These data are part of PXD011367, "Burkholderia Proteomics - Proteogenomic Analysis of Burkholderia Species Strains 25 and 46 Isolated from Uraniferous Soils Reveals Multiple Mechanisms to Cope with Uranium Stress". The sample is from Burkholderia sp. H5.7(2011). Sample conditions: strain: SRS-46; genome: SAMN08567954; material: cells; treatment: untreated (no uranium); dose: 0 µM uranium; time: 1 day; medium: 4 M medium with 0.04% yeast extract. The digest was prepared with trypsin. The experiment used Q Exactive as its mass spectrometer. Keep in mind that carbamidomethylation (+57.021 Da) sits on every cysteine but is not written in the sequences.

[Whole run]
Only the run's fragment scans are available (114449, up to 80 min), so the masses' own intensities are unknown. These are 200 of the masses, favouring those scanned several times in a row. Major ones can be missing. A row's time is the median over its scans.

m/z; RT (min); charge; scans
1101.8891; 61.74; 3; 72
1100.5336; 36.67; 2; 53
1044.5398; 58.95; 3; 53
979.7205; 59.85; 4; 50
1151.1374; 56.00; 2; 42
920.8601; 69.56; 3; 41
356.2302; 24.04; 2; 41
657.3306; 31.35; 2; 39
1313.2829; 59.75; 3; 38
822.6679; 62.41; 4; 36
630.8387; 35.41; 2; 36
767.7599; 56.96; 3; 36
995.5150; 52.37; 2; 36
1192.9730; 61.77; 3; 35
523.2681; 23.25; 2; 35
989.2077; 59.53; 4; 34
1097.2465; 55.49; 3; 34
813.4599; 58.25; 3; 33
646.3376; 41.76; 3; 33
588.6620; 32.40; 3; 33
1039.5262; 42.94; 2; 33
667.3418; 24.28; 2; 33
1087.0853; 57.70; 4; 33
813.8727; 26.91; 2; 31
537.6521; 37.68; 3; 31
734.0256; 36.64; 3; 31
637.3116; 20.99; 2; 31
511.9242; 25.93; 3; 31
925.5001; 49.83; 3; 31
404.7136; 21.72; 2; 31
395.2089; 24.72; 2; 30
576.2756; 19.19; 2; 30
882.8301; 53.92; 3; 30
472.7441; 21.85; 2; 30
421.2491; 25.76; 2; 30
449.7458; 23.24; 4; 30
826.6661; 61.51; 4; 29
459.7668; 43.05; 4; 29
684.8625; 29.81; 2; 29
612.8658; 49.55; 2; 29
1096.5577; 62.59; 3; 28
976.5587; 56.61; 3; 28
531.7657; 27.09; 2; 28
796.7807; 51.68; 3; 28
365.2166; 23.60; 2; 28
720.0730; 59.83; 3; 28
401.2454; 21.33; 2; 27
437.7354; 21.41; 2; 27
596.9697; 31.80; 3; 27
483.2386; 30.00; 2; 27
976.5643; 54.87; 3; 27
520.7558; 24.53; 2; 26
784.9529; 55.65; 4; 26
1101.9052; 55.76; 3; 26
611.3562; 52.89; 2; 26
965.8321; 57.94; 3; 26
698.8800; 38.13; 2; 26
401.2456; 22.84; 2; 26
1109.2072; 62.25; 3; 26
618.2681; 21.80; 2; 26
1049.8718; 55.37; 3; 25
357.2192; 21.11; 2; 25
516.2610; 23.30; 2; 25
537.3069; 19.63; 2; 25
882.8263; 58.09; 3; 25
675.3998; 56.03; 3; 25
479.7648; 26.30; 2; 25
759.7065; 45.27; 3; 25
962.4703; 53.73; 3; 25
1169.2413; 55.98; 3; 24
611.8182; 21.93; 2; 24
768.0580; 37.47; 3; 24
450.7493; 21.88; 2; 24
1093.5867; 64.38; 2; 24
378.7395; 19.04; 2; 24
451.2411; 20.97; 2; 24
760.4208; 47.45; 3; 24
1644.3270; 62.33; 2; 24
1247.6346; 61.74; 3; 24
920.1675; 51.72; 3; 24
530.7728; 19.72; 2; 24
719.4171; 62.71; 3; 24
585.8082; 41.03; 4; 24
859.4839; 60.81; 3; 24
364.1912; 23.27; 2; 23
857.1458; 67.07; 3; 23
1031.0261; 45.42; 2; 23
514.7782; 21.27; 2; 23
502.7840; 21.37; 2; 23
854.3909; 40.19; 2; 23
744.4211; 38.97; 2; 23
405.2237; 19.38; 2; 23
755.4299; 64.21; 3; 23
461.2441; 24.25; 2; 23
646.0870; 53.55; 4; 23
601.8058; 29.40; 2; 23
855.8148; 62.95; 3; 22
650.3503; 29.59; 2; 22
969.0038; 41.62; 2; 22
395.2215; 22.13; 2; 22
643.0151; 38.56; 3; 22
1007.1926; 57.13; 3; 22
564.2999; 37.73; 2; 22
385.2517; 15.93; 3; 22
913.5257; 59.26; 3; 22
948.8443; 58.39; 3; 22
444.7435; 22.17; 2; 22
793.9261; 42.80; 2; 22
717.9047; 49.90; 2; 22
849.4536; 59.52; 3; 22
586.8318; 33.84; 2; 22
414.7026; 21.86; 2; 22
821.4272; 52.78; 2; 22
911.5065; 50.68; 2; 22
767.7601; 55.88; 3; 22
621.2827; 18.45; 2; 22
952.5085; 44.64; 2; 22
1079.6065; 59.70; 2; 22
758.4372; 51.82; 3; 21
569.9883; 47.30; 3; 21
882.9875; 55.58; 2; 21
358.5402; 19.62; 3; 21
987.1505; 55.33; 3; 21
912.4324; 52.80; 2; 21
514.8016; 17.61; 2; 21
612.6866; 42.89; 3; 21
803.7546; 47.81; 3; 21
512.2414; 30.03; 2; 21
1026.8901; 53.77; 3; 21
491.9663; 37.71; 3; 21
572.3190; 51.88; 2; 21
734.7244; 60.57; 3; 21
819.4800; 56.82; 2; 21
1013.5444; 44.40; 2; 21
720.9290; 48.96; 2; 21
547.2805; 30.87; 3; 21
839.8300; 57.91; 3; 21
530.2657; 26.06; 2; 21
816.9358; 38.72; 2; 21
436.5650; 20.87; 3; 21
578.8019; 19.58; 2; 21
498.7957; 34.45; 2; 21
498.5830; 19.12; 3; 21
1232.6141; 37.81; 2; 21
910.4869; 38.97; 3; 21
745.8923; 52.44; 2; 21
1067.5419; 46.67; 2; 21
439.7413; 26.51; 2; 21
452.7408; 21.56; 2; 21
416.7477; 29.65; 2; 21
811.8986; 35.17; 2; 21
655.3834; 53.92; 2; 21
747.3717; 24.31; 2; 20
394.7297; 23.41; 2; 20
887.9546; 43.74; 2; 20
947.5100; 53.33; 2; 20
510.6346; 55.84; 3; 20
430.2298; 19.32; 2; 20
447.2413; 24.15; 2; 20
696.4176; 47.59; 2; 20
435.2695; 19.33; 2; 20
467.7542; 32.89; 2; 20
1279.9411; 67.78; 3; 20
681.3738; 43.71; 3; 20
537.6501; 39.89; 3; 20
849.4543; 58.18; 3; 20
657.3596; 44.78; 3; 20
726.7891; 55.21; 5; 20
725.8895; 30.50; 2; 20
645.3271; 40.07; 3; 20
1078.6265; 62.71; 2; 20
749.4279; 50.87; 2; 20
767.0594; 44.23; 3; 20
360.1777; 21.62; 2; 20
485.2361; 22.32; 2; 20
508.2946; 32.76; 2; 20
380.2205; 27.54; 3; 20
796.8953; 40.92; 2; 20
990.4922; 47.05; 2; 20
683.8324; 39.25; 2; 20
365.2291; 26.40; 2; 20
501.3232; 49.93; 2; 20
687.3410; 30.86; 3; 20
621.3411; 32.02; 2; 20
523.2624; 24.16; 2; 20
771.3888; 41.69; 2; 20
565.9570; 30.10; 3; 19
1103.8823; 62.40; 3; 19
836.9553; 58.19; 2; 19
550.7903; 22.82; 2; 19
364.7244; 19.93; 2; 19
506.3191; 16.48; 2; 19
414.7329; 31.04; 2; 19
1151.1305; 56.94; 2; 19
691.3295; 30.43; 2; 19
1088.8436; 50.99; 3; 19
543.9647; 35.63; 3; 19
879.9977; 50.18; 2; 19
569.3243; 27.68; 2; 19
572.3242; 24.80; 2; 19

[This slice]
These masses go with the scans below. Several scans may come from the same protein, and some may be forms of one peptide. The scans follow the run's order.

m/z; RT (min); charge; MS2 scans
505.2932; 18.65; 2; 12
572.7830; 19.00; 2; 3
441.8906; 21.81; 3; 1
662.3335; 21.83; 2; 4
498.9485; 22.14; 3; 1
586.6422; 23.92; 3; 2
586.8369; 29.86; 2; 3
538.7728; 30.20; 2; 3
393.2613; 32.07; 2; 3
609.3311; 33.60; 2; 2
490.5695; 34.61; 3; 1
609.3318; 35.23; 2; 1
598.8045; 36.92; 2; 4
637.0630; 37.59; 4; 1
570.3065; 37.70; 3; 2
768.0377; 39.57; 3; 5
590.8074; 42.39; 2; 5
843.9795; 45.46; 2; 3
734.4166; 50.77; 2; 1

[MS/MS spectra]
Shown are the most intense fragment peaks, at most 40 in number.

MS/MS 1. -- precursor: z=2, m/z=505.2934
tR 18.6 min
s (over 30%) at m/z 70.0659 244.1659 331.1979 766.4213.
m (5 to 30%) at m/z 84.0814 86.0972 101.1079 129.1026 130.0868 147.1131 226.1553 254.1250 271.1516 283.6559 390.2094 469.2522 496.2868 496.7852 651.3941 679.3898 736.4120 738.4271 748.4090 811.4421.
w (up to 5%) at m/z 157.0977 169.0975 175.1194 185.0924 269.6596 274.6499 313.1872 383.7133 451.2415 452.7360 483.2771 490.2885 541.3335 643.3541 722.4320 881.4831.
Interpretation: NRPTPISPK (near certain)
Matched peaks:
- 147.1131: y1+
- 244.1659: y2+
- 331.1979: y3+
- 541.3335: y5+
- 271.1516: b2+
- 469.2522: b4+
- 283.6559: b5++
- 679.3898: b6+
- 766.4213: b7+
- 383.7133: b7++
- 129.1026: y1-H2O+
- 130.0868: y1-NH3+
- 226.1553: y2-H2O+
- 313.1872: y3-H2O+
- 254.1250: b2-NH3+
- 451.2415: b4-H2O+
- 274.6499: b5-H2O++
- 748.4090: b7-H2O+
- 651.3941: a6+
- 738.4271: a7+
- 496.2868: prec-H2O++
- 496.7852: prec-NH3++
- 157.0977: SP-CO internal
- 185.0924: SP internal
- 70.0659: immonium P
- 84.0814: immonium K-NH3
- 86.0972: immonium L/I
- 101.1079: immonium K

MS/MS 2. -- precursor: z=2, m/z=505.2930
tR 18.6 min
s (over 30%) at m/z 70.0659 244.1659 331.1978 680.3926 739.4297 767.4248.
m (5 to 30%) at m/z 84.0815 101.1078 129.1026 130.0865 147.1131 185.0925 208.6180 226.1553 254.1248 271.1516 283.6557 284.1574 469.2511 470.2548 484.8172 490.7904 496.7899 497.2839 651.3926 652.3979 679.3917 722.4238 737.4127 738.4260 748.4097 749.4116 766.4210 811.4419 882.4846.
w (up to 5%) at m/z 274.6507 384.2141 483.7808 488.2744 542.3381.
Same precursor as scan 1 and at about the same time. Recurring here: that scan's b2+, b4+, b5++, b6+, b7+, y1+, y2+ and y3+.
Interpretation: NRPTPISPK (near certain)
Matched peaks:
- 147.1131: y1+
- 244.1659: y2+
- 331.1978: y3+
- 739.4297: y7+
- 271.1516: b2+
- 469.2511: b4+
- 283.6557: b5++
- 679.3917: b6+
- 766.4210: b7+
- 129.1026: y1-H2O+
- 130.0865: y1-NH3+
- 226.1553: y2-H2O+
- 254.1248: b2-NH3+
- 274.6507: b5-H2O++
- 748.4097: b7-H2O+
- 651.3926: a6+
- 738.4260: a7+
- 185.0925: SP internal
- 70.0659: immonium P
- 84.0815: immonium K-NH3
- 101.1078: immonium K

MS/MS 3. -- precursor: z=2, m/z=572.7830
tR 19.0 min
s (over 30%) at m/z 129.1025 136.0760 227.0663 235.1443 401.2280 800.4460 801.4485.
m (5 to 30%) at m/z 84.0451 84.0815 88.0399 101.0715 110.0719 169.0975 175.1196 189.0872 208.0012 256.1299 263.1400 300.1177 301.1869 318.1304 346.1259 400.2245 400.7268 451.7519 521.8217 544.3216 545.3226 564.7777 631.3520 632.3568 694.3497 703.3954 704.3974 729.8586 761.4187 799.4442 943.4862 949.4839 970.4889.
Interpretation: [Acetyl]-SDTPASPSGKR (very likely)
Matched peaks:
- 175.1196: y1+
- 544.3216: y5+
- 631.3520: y6+
- 799.4442: y8+
- 400.2245: y8++
- 346.1259: b3+
- 227.0663: b2-H2O+
- 318.1304: a3+
- 84.0815: immonium K-NH3
- 88.0399: immonium D

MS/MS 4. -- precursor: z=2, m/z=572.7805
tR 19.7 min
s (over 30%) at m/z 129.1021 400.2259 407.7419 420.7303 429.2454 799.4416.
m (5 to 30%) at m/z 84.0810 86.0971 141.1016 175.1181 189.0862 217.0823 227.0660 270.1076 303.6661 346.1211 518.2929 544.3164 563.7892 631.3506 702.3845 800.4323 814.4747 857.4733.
Same precursor as scan 3. The peaks in common include that scan's b3+, y1+, y5+, y6+, y8+ and y8++.
Interpretation: [Acetyl]-SDTPASPSGKR (near certain)
Matched peaks:
- 175.1181: y1+
- 544.3164: y5+
- 631.3506: y6+
- 702.3845: y7+
- 799.4416: y8+
- 400.2259: y8++
- 346.1211: b3+
- 227.0660: b2-H2O+
- 217.0823: a2+
- 84.0810: immonium K-NH3

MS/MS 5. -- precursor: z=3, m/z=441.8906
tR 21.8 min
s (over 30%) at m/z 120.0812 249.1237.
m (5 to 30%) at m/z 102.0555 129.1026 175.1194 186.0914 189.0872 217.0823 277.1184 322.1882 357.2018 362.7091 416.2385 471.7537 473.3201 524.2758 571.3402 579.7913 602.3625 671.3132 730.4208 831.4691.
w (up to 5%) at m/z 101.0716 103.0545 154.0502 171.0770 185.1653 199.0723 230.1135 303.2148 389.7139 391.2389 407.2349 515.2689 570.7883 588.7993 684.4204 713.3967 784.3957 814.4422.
Interpretation: FESETQEGLKR (near certain)
Matched peaks:
- 175.1194: y1+
- 303.2148: y2+
- 473.3201: y4+
- 602.3625: y5+
- 730.4208: y6+
- 831.4691: y7+
- 416.2385: y7++
- 524.2758: y9++
- 588.7993: y10++
- 277.1184: b2+
- 713.3967: y6-NH3+
- 357.2018: y6-NH3++
- 814.4422: y7-NH3+
- 407.2349: y7-H2O++
- 471.7537: y8-H2O++
- 515.2689: y9-H2O++
- 579.7913: y10-H2O++
- 249.1237: a2+
- 189.0872: ES-CO internal
- 199.0723: ES-H2O internal
- 217.0823: ES internal
- 230.1135: TQ internal
- 101.0716: immonium Q
- 102.0555: immonium E
- 120.0812: immonium F

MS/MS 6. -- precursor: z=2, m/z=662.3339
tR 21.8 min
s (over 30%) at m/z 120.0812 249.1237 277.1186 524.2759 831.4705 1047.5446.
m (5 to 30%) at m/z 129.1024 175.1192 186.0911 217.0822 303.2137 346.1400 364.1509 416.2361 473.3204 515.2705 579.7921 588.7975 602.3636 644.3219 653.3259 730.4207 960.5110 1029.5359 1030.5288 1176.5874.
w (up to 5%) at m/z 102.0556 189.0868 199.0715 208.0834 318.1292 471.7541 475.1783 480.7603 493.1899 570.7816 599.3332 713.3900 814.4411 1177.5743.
The same neutral mass as scan 5, at another charge and at about the same time. Shared peaks include scan 5's y2+, y4+, y5+, y6+, y7+, y7++, y9++ and y10++.
Interpretation: FESETQEGLKR (near certain)
Matched peaks:
- 175.1192: y1+
- 303.2137: y2+
- 473.3204: y4+
- 602.3636: y5+
- 730.4207: y6+
- 831.4705: y7+
- 416.2361: y7++
- 960.5110: y8+
- 480.7603: y8++
- 1047.5446: y9+
- 524.2759: y9++
- 1176.5874: y10+
- 588.7975: y10++
- 277.1186: b2+
- 364.1509: b3+
- 493.1899: b4+
- 713.3900: y6-NH3+
- 814.4411: y7-NH3+
- 471.7541: y8-H2O++
- 1029.5359: y9-H2O+
- 515.2705: y9-H2O++
- 579.7921: y10-H2O++
- 346.1400: b3-H2O+
- 475.1783: b4-H2O+
- 249.1237: a2+
- 653.3259: prec-H2O++
- 189.0868: ES-CO internal
- 199.0715: ES-H2O internal
- 217.0822: ES internal
- 318.1292: SET internal
- 102.0556: immonium E
- 120.0812: immonium F

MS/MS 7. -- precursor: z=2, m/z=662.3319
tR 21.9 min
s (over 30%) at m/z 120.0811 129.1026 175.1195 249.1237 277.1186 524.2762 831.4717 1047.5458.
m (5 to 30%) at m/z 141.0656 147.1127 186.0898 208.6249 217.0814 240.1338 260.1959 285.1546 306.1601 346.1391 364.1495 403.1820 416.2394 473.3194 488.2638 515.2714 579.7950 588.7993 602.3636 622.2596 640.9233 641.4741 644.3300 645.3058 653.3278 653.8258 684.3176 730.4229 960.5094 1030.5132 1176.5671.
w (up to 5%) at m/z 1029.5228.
Same neutral mass as scan 5, in a different charge state and at about the same time. The peaks in common include scan 5's y1+, y4+, y5+, y6+, y7+, y7++, y9++ and y10++.
Interpretation: FESETQEGLKR (near certain)
Matched peaks:
- 175.1195: y1+
- 473.3194: y4+
- 602.3636: y5+
- 730.4229: y6+
- 831.4717: y7+
- 416.2394: y7++
- 960.5094: y8+
- 1047.5458: y9+
- 524.2762: y9++
- 588.7993: y10++
- 277.1186: b2+
- 364.1495: b3+
- 1030.5132: y9-NH3+
- 515.2714: y9-H2O++
- 579.7950: y10-H2O++
- 346.1391: b3-H2O+
- 249.1237: a2+
- 653.3278: prec-H2O++
- 653.8258: prec-NH3++
- 217.0814: ES internal
- 120.0811: immonium F

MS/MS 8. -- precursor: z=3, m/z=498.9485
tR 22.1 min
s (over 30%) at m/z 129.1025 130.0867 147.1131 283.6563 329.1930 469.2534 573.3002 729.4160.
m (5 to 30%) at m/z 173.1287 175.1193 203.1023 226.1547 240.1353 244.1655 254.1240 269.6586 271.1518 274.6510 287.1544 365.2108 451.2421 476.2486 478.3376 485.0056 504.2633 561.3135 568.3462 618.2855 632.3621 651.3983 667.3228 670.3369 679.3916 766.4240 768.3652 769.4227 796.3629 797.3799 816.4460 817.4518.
Relative to scan 1, this peptide measures about 485.25 Da heavier. Shared peaks include scan 1's b2+, b4+, b5++, b6+, b7+ and y1+. Shifted by that mass: that scan's y2+ to 729.4160 (y6+ here), y3+ to 816.4460 (y7+ here).
Interpretation: NRPTPISPKEVEK (near certain)
Matched peaks:
- 147.1131: y1+
- 504.2633: y4+
- 632.3621: y5+
- 729.4160: y6+
- 365.2108: y6++
- 816.4460: y7+
- 271.1518: b2+
- 469.2534: b4+
- 283.6563: b5++
- 679.3916: b6+
- 766.4240: b7+
- 129.1025: y1-H2O+
- 130.0867: y1-NH3+
- 254.1240: b2-NH3+
- 451.2421: b4-H2O+
- 274.6510: b5-H2O++
- 651.3983: a6+
- 226.1547: PK internal
- 817.4518: y7+ isotope

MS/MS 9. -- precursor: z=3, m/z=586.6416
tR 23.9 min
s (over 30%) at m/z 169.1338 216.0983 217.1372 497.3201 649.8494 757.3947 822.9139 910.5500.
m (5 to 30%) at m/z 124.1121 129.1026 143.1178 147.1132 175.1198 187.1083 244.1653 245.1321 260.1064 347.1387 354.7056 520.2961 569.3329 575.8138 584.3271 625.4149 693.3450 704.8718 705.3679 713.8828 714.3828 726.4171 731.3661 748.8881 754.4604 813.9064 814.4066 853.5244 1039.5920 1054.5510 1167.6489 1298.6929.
Interpretation: IMSQMQEGVEKPRPK (near certain)
Matched peaks:
- 147.1132: y1+
- 244.1653: y2+
- 497.3201: y4+
- 625.4149: y5+
- 754.4604: y6+
- 853.5244: y7+
- 910.5500: y8+
- 1039.5920: y9+
- 520.2961: y9++
- 1167.6489: y10+
- 584.3271: y10++
- 1298.6929: y11+
- 649.8494: y11++
- 713.8828: y12++
- 757.3947: y13++
- 822.9139: y14++
- 245.1321: b2+
- 129.1026: y1-H2O+
- 575.8138: y10-NH3++
- 704.8718: y12-H2O++
- 705.3679: y12-NH3++
- 748.8881: y13-NH3++
- 813.9064: y14-H2O++
- 814.4066: y14-NH3++
- 217.1372: a2+
- 216.0983: SQ internal
- 260.1064: QM internal
- 347.1387: MSQ internal
- 714.3828: y12++ isotope

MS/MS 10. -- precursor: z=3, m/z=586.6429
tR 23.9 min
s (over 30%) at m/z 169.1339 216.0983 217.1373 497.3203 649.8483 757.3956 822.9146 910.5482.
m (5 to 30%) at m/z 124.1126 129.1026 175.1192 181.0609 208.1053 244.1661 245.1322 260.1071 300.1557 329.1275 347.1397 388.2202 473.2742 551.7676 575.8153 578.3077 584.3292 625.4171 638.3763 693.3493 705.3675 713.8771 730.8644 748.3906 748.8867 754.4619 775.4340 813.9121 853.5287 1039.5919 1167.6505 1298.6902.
Same precursor as scan 9 and at about the same time. Shared peaks include scan 9's y9+, y10+, y10++, y11+, y11++, y12++, y13++ and y14++.
Interpretation: IMSQMQEGVEKPRPK (near certain)
Matched peaks:
- 244.1661: y2+
- 497.3203: y4+
- 625.4171: y5+
- 754.4619: y6+
- 853.5287: y7+
- 910.5482: y8+
- 1039.5919: y9+
- 1167.6505: y10+
- 584.3292: y10++
- 1298.6902: y11+
- 649.8483: y11++
- 713.8771: y12++
- 757.3956: y13++
- 822.9146: y14++
- 245.1322: b2+
- 129.1026: y1-H2O+
- 575.8153: y10-NH3++
- 705.3675: y12-NH3++
- 748.3906: y13-H2O++
- 748.8867: y13-NH3++
- 813.9121: y14-H2O++
- 217.1373: a2+
- 216.0983: SQ internal
- 260.1071: QM internal
- 329.1275: MSQ-H2O internal
- 347.1397: MSQ internal

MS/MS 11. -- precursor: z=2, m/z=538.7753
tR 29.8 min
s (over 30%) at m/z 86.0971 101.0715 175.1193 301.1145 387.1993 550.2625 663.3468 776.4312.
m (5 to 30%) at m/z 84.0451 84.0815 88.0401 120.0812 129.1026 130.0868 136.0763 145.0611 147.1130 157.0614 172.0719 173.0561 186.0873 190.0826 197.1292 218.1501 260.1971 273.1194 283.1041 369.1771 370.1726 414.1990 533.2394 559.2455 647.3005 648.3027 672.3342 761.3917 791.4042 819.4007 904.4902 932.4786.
Interpretation: DGQIIYPDR (near certain)
Matched peaks:
- 175.1193: y1+
- 387.1993: y3+
- 550.2625: y4+
- 663.3468: y5+
- 776.4312: y6+
- 904.4902: y7+
- 173.0561: b2+
- 301.1145: b3+
- 414.1990: b4+
- 370.1726: y3-NH3+
- 533.2394: y4-NH3+
- 283.1041: b3-H2O+
- 672.3342: b6-H2O+
- 88.0401: a1+
- 145.0611: a2+
- 273.1194: a3+
- 186.0873: GQ internal
- 84.0451: immonium Q-NH3
- 86.0971: immonium L/I
- 101.0715: immonium Q
- 136.0763: immonium Y

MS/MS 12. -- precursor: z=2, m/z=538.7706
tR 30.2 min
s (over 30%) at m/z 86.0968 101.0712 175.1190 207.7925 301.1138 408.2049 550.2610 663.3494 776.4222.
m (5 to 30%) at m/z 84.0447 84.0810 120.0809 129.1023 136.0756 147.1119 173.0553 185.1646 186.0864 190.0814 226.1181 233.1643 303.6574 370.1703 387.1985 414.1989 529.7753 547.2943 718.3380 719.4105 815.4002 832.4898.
The same precursor as scan 11 and at about the same time. The peaks in common include that scan's b2+, b3+, b4+, y1+, y3+, y4+, y5+ and y6+.
Interpretation: DGQIIYPDR (near certain)
Matched peaks:
- 175.1190: y1+
- 387.1985: y3+
- 550.2610: y4+
- 663.3494: y5+
- 776.4222: y6+
- 173.0553: b2+
- 301.1138: b3+
- 414.1989: b4+
- 370.1703: y3-NH3+
- 186.0864: GQ internal
- 84.0447: immonium Q-NH3
- 86.0968: immonium L/I
- 101.0712: immonium Q
- 136.0756: immonium Y

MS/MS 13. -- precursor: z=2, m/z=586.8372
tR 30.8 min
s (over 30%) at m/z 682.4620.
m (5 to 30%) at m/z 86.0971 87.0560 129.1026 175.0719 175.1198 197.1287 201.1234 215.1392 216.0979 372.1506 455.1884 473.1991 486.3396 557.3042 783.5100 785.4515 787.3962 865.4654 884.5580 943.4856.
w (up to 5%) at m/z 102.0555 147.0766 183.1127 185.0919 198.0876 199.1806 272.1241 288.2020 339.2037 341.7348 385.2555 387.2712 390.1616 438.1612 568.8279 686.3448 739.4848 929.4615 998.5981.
Interpretation: SSNTTPVVVLR (near certain)
Matched peaks:
- 175.1198: y1+
- 288.2020: y2+
- 387.2712: y3+
- 486.3396: y4+
- 682.4620: y6+
- 341.7348: y6++
- 783.5100: y7+
- 884.5580: y8+
- 998.5981: y9+
- 175.0719: b2+
- 390.1616: b4+
- 372.1506: b4-H2O+
- 473.1991: b5-H2O+
- 147.0766: a2+
- 197.1287: PV internal
- 198.0876: NT-H2O internal
- 216.0979: NT internal
- 86.0971: immonium L/I
- 87.0560: immonium N

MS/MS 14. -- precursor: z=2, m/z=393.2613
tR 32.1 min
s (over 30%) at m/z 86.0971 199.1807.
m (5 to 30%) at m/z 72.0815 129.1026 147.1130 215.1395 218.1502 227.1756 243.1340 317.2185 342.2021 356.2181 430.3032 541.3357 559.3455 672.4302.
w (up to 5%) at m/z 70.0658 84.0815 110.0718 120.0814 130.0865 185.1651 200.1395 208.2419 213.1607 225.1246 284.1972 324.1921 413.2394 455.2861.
Interpretation: LLEIVAK (near certain)
Matched peaks:
- 147.1130: y1+
- 218.1502: y2+
- 317.2185: y3+
- 430.3032: y4+
- 559.3455: y5+
- 672.4302: y6+
- 227.1756: b2+
- 356.2181: b3+
- 129.1026: y1-H2O+
- 130.0865: y1-NH3+
- 200.1395: y2-H2O+
- 541.3357: y5-H2O+
- 199.1807: a2+
- 185.1651: IV-CO internal
- 213.1607: IV internal
- 215.1395: LE-CO internal
- 225.1246: LE-H2O internal
- 243.1340: LE internal
- 284.1972: IVA internal
- 324.1921: EIV-H2O internal
- 342.2021: EIV internal
- 413.2394: EIVA internal
- 455.2861: LEIV internal
- 72.0815: immonium V
- 84.0815: immonium K-NH3
- 86.0971: immonium L/I

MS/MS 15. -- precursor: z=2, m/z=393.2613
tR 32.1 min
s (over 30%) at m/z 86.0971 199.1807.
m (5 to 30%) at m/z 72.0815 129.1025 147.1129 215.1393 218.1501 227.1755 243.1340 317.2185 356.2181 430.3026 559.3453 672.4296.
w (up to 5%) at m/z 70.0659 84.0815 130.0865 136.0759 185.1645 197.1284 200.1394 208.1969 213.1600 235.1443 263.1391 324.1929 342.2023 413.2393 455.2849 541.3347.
The same precursor as scan 14 and at about the same time. Recurring here: that scan's b2+, b3+, y1+, y2+, y3+, y4+, y5+ and y6+.
Interpretation: LLEIVAK (near certain)
Matched peaks:
- 147.1129: y1+
- 218.1501: y2+
- 317.2185: y3+
- 430.3026: y4+
- 559.3453: y5+
- 672.4296: y6+
- 227.1755: b2+
- 356.2181: b3+
- 129.1025: y1-H2O+
- 130.0865: y1-NH3+
- 200.1394: y2-H2O+
- 541.3347: y5-H2O+
- 199.1807: a2+
- 185.1645: IV-CO internal
- 213.1600: IV internal
- 215.1393: LE-CO internal
- 243.1340: LE internal
- 324.1929: EIV-H2O internal
- 342.2023: EIV internal
- 413.2393: EIVA internal
- 455.2849: LEIV internal
- 72.0815: immonium V
- 84.0815: immonium K-NH3
- 86.0971: immonium L/I

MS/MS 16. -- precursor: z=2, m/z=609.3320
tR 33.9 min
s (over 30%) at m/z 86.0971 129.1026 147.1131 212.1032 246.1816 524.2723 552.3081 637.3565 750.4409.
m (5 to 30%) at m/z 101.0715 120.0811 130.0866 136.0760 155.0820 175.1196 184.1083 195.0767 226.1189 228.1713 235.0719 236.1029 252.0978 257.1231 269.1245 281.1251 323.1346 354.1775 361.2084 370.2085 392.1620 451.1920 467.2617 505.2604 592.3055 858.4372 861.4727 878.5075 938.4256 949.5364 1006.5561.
Interpretation: NPGAQIIYDVK (near certain)
Matched peaks:
- 147.1131: y1+
- 246.1816: y2+
- 361.2084: y3+
- 524.2723: y4+
- 637.3565: y5+
- 750.4409: y6+
- 878.5075: y7+
- 949.5364: y8+
- 1006.5561: y9+
- 552.3081: y10++
- 212.1032: b2+
- 269.1245: b3+
- 129.1026: y1-H2O+
- 130.0866: y1-NH3+
- 228.1713: y2-H2O+
- 861.4727: y7-NH3+
- 195.0767: b2-NH3+
- 252.0978: b3-NH3+
- 323.1346: b4-NH3+
- 451.1920: b5-NH3+
- 184.1083: a2+
- 155.0820: PG internal
- 226.1189: PGA internal
- 257.1231: GAQ internal
- 354.1775: PGAQ internal
- 370.2085: GAQI internal
- 467.2617: PGAQI internal
- 86.0971: immonium L/I
- 101.0715: immonium Q
- 136.0760: immonium Y

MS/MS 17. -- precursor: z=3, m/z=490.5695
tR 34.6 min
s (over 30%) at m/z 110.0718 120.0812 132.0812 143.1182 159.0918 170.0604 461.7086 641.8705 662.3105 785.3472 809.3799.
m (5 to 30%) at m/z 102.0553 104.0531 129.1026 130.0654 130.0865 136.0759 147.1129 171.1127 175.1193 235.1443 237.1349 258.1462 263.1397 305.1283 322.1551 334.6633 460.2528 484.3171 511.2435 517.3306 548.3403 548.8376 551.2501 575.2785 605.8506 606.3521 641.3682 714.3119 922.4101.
Interpretation: WYVVHAYSGMEK (near certain)
Matched peaks:
- 147.1129: y1+
- 551.2501: y5+
- 714.3119: y6+
- 785.3472: y7+
- 922.4101: y8+
- 461.7086: y8++
- 511.2435: y9++
- 129.1026: y1-H2O+
- 130.0865: y1-NH3+
- 258.1462: y2-H2O+
- 322.1551: a2+
- 102.0553: immonium E
- 104.0531: immonium M
- 110.0718: immonium H
- 136.0759: immonium Y
- 159.0918: immonium W
Probable co-eluting peptide: GIFSDGIDR (2+), giving b2+ 171.1127, y1+ 175.1193, y4+ 460.2528, y5+ 575.2785, y6+ 662.3105, y7+ 809.3799

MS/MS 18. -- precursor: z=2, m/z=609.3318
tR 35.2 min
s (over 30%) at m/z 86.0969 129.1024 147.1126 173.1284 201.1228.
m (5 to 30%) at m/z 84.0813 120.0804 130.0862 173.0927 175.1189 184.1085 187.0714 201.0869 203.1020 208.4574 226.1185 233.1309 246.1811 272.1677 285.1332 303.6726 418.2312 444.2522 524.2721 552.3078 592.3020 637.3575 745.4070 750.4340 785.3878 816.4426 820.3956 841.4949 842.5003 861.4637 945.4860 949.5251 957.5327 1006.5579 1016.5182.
The same precursor as scan 16. The peaks in common include scan 16's y1+, y2+, y4+, y5+, y6+, y8+, y9+ and y10++.
Interpretation: NPGAQIIYDVK (near certain)
Matched peaks:
- 147.1126: y1+
- 246.1811: y2+
- 524.2721: y4+
- 637.3575: y5+
- 750.4340: y6+
- 949.5251: y8+
- 1006.5579: y9+
- 552.3078: y10++
- 129.1024: y1-H2O+
- 130.0862: y1-NH3+
- 861.4637: y7-NH3+
- 184.1085: a2+
- 226.1185: PGA internal
- 84.0813: immonium K-NH3
- 86.0969: immonium L/I
Probable co-eluting peptide: SLAEADLVAEAK (2+), giving b2+ 201.1228, y4+ 418.2312, y7+ 745.4070, y8+ 816.4426, y9+ 945.4860, y10+ 1016.5182

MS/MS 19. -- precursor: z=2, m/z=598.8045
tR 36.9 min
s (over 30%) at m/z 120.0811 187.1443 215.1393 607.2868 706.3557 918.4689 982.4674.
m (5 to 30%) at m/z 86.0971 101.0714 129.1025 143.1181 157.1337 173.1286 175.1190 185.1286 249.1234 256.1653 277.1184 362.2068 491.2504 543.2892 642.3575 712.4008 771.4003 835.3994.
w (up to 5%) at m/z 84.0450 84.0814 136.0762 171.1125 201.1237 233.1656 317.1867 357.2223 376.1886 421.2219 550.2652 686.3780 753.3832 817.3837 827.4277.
Interpretation: TLFEVGEM[Oxidation]VR (near certain)
Matched peaks:
- 175.1190: y1+
- 421.2219: y3+
- 550.2652: y4+
- 607.2868: y5+
- 706.3557: y6+
- 835.3994: y7+
- 982.4674: y8+
- 215.1393: b2+
- 362.2068: b3+
- 491.2504: b4+
- 357.2223: y3-CH4SO+
- 543.2892: y5-CH4SO+
- 642.3575: y6-CH4SO+
- 771.4003: y7-CH4SO+
- 817.3837: y7-H2O+
- 918.4689: y8-CH4SO+
- 187.1443: a2+
- 249.1234: FE-CO internal
- 277.1184: FE internal
- 376.1886: FEV internal
- 84.0450: immonium E-H2O
- 86.0971: immonium L/I
- 120.0811: immonium F

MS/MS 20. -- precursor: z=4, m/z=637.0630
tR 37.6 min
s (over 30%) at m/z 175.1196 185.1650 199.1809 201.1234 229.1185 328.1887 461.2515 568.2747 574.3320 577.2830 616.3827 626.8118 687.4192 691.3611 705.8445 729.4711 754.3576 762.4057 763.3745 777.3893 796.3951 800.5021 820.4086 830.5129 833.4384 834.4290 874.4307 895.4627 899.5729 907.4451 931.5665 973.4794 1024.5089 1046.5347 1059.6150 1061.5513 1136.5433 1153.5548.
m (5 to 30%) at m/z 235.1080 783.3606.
Interpretation: VKEGPFTDFNGTVEEVNYEKSR (very likely)
Matched peaks:
- 175.1196: y1+
- 796.3951: y6+
- 895.4627: y7+
- 1024.5089: y8+
- 1153.5548: y9+
- 577.2830: y9++
- 626.8118: y10++
- 705.8445: y12++
- 874.4307: b8+
- 568.2747: b10++
- 754.3576: y13-NH3++
Probable co-eluting peptide: VLDIAAGTGDLTK (2+), giving b3+ 328.1887, y7+ 691.3611, y9+ 833.4384, y11+ 1061.5513

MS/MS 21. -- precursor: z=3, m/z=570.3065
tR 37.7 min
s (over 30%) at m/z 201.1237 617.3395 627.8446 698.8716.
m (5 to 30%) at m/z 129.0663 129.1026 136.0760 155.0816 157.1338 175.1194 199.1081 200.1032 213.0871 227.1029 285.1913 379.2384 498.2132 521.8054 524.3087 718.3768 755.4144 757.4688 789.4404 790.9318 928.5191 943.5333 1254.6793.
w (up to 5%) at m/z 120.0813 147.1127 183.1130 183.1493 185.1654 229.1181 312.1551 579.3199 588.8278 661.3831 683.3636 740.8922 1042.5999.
Interpretation: GAAIYGEQIQALYRR (near certain)
Matched peaks:
- 175.1194: y1+
- 524.3087: y8++
- 588.8278: y9++
- 617.3395: y10++
- 698.8716: y11++
- 755.4144: y12++
- 790.9318: y13++
- 129.0663: b2+
- 200.1032: b3+
- 661.3831: y5-NH3+
- 789.4404: y6-NH3+
- 136.0760: immonium Y

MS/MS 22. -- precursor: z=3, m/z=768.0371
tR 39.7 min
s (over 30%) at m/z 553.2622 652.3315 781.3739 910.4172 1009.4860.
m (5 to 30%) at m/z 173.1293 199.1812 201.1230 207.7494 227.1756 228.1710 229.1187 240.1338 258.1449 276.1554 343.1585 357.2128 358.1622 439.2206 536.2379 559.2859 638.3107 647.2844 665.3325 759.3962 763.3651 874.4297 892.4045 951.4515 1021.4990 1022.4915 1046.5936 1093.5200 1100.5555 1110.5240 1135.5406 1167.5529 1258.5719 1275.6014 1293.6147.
Compared with scan 20, this peptide measures about 243.13 Da lighter. Shared peaks include that scan's b8+. Moved by the same mass: scan 20's y6+ to 553.2622 (y4+ here), y7+ to 652.3315 (y5+ here), y8+ to 781.3739 (y6+ here), y9+ to 910.4172 (y7+ here).
Interpretation: VKEGPFTDFNGTVEEVNYEK (near certain)
Matched peaks:
- 276.1554: y2+
- 439.2206: y3+
- 553.2622: y4+
- 652.3315: y5+
- 781.3739: y6+
- 910.4172: y7+
- 1009.4860: y8+
- 1110.5240: y9+
- 1167.5529: y10+
- 228.1710: b2+
- 357.2128: b3+
- 759.3962: b7+
- 874.4297: b8+
- 1021.4990: b9+
- 1135.5406: b10+
- 1293.6147: b12+
- 258.1449: y2-H2O+
- 536.2379: y4-NH3+
- 763.3651: y6-H2O+
- 892.4045: y7-H2O+
- 1275.6014: b12-H2O+
- 638.3107: b12-H2O++
- 173.1293: TV-CO internal
- 201.1230: TV internal
- 229.1187: VE internal
- 343.1585: EVN internal
- 358.1622: VEE internal

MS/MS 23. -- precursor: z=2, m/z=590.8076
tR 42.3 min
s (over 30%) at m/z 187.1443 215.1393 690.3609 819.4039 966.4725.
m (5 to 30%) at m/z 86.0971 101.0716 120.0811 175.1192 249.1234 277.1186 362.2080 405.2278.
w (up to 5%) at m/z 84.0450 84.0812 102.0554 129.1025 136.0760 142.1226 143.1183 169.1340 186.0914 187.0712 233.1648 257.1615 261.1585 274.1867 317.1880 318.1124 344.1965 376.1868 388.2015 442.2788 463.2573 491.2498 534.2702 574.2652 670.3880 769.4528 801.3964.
Relative to scan 19, this peptide measures about 15.99 Da lighter. The peaks in common include scan 19's b2+, b3+, b4+ and y1+. Shifted by that mass: scan 19's y3+ to 405.2278, y4+ to 534.2702, y6+ to 690.3609, y7+ to 819.4039, y8+ to 966.4725.
Interpretation: TLFEVGEMVR (near certain)
Matched peaks:
- 175.1192: y1+
- 274.1867: y2+
- 405.2278: y3+
- 534.2702: y4+
- 690.3609: y6+
- 819.4039: y7+
- 966.4725: y8+
- 215.1393: b2+
- 362.2080: b3+
- 491.2498: b4+
- 257.1615: y2-NH3+
- 388.2015: y3-NH3+
- 574.2652: y5-NH3+
- 801.3964: y7-H2O+
- 344.1965: b3-H2O+
- 187.1443: a2+
- 463.2573: a4+
- 187.0712: GE internal
- 233.1648: LF-CO internal
- 249.1234: FE-CO internal
- 261.1585: LF internal
- 277.1186: FE internal
- 318.1124: GEM internal
- 376.1868: FEV internal
- 84.0450: immonium E-H2O
- 86.0971: immonium L/I
- 102.0554: immonium E
- 120.0811: immonium F

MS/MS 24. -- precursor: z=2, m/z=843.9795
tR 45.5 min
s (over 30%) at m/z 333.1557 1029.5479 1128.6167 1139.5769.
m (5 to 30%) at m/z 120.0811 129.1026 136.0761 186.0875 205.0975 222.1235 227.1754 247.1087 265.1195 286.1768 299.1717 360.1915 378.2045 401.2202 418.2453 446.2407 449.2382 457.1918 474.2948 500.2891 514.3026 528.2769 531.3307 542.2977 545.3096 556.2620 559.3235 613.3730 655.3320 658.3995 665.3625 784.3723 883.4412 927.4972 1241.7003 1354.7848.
Interpretation: FGQILVPTEEVVEVK (very likely)
Matched peaks:
- 474.2948: y4+
- 1029.5479: y9+
- 1128.6167: y10+
- 1241.7003: y11+
- 1354.7848: y12+
- 205.0975: b2+
- 333.1557: b3+
- 446.2407: b4+
- 559.3235: b5+
- 658.3995: b6+
- 129.1026: y1-H2O+
- 542.2977: b5-NH3+
- 418.2453: a4+
- 531.3307: a5+
- 186.0875: GQ internal
- 227.1754: IL internal
- 299.1717: GQI internal
- 457.1918: PTEE internal
- 556.2620: PTEEV internal
- 655.3320: PTEEVV internal
- 120.0811: immonium F

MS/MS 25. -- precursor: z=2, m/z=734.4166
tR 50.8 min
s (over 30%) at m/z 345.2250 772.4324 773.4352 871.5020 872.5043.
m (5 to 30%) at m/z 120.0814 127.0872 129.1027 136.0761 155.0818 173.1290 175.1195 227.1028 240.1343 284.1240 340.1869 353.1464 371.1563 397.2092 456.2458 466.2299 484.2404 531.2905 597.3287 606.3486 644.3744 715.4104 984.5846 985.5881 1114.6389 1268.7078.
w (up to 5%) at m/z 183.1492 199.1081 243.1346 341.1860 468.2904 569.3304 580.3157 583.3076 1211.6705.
Interpretation: LSGPELVGALADGLR (near certain)
Matched peaks:
- 175.1195: y1+
- 345.2250: y3+
- 531.2905: y5+
- 644.3744: y6+
- 715.4104: y7+
- 772.4324: y8+
- 871.5020: y9+
- 984.5846: y10+
- 484.2404: b5+
- 597.3287: b6+
- 240.1343: b3-H2O+
- 466.2299: b5-H2O+
- 173.1290: a2+
- 456.2458: a5+
- 569.3304: a6+
- 127.0872: GP-CO internal
- 155.0818: GP internal
- 199.1081: PE-CO internal
- 227.1028: PE internal
- 243.1346: EL internal
- 284.1240: GPE internal
- 340.1869: PEL internal
- 371.1563: SGPE internal
- 397.2092: GPEL internal

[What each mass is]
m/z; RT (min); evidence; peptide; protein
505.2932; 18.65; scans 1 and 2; NRPTPISPK; nusG
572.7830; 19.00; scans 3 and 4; [Acetyl]-SDTPASPSGKR; a variant or close relative of nusG
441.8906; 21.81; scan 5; FESETQEGLKR; Phosphomannomutase/phosphoglucomutase (A0A2S8ICK9)
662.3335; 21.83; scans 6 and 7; FESETQEGLKR; Phosphomannomutase/phosphoglucomutase (A0A2S8ICK9)
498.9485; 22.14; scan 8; NRPTPISPKEVEK; nusG
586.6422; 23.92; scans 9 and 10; IMSQMQEGVEKPRPK; nusG
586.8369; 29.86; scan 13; SSNTTPVVVLR; a variant or close relative of Phosphomannomutase/phosphoglucomutase (A0A2S8ICK9)
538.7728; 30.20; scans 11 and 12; DGQIIYPDR; Phosphomannomutase/phosphoglucomutase (A0A2S8ICK9)
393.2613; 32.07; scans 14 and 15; LLEIVAK; a variant or close relative of Phosphomannomutase/phosphoglucomutase (A0A2S8ICK9)
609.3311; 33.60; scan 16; NPGAQIIYDVK; Phosphomannomutase/phosphoglucomutase (A0A2S8ICK9)
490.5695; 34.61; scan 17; WYVVHAYSGMEK; nusG
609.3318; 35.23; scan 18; NPGAQIIYDVK; Phosphomannomutase/phosphoglucomutase (A0A2S8ICK9)
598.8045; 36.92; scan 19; TLFEVGEM[Oxidation]VR; nusG
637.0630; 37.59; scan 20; VKEGPFTDFNGTVEEVNYEKSR; nusG
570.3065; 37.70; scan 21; GAAIYGEQIQALYRR; Phosphomannomutase/phosphoglucomutase (A0A2S8ICK9)
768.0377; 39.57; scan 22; VKEGPFTDFNGTVEEVNYEK; nusG
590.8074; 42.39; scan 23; TLFEVGEMVR; nusG
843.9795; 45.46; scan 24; FGQILVPTEEVVEVK; nusG
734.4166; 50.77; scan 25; LSGPELVGALADGLR; Phosphomannomutase/phosphoglucomutase (A0A2S8ICK9)

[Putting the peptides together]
- Scans 1, 2, 3, 4, 8, 9, 10, 17, 19, 20, 22, 23 and 24: 9 peptides of Transcription termination/antitermination protein NusG (nusG, A0A104IIK0, Burkholderia ubonensis) or of its close relatives.
- Scans 5, 6, 7, 11, 12, 13, 14, 15, 16, 18, 21 and 25: 7 peptides of Phosphomannomutase/phosphoglucomutase (C5615_31005, A0A2S8ICK9, Burkholderia cepacia) or of its close relatives.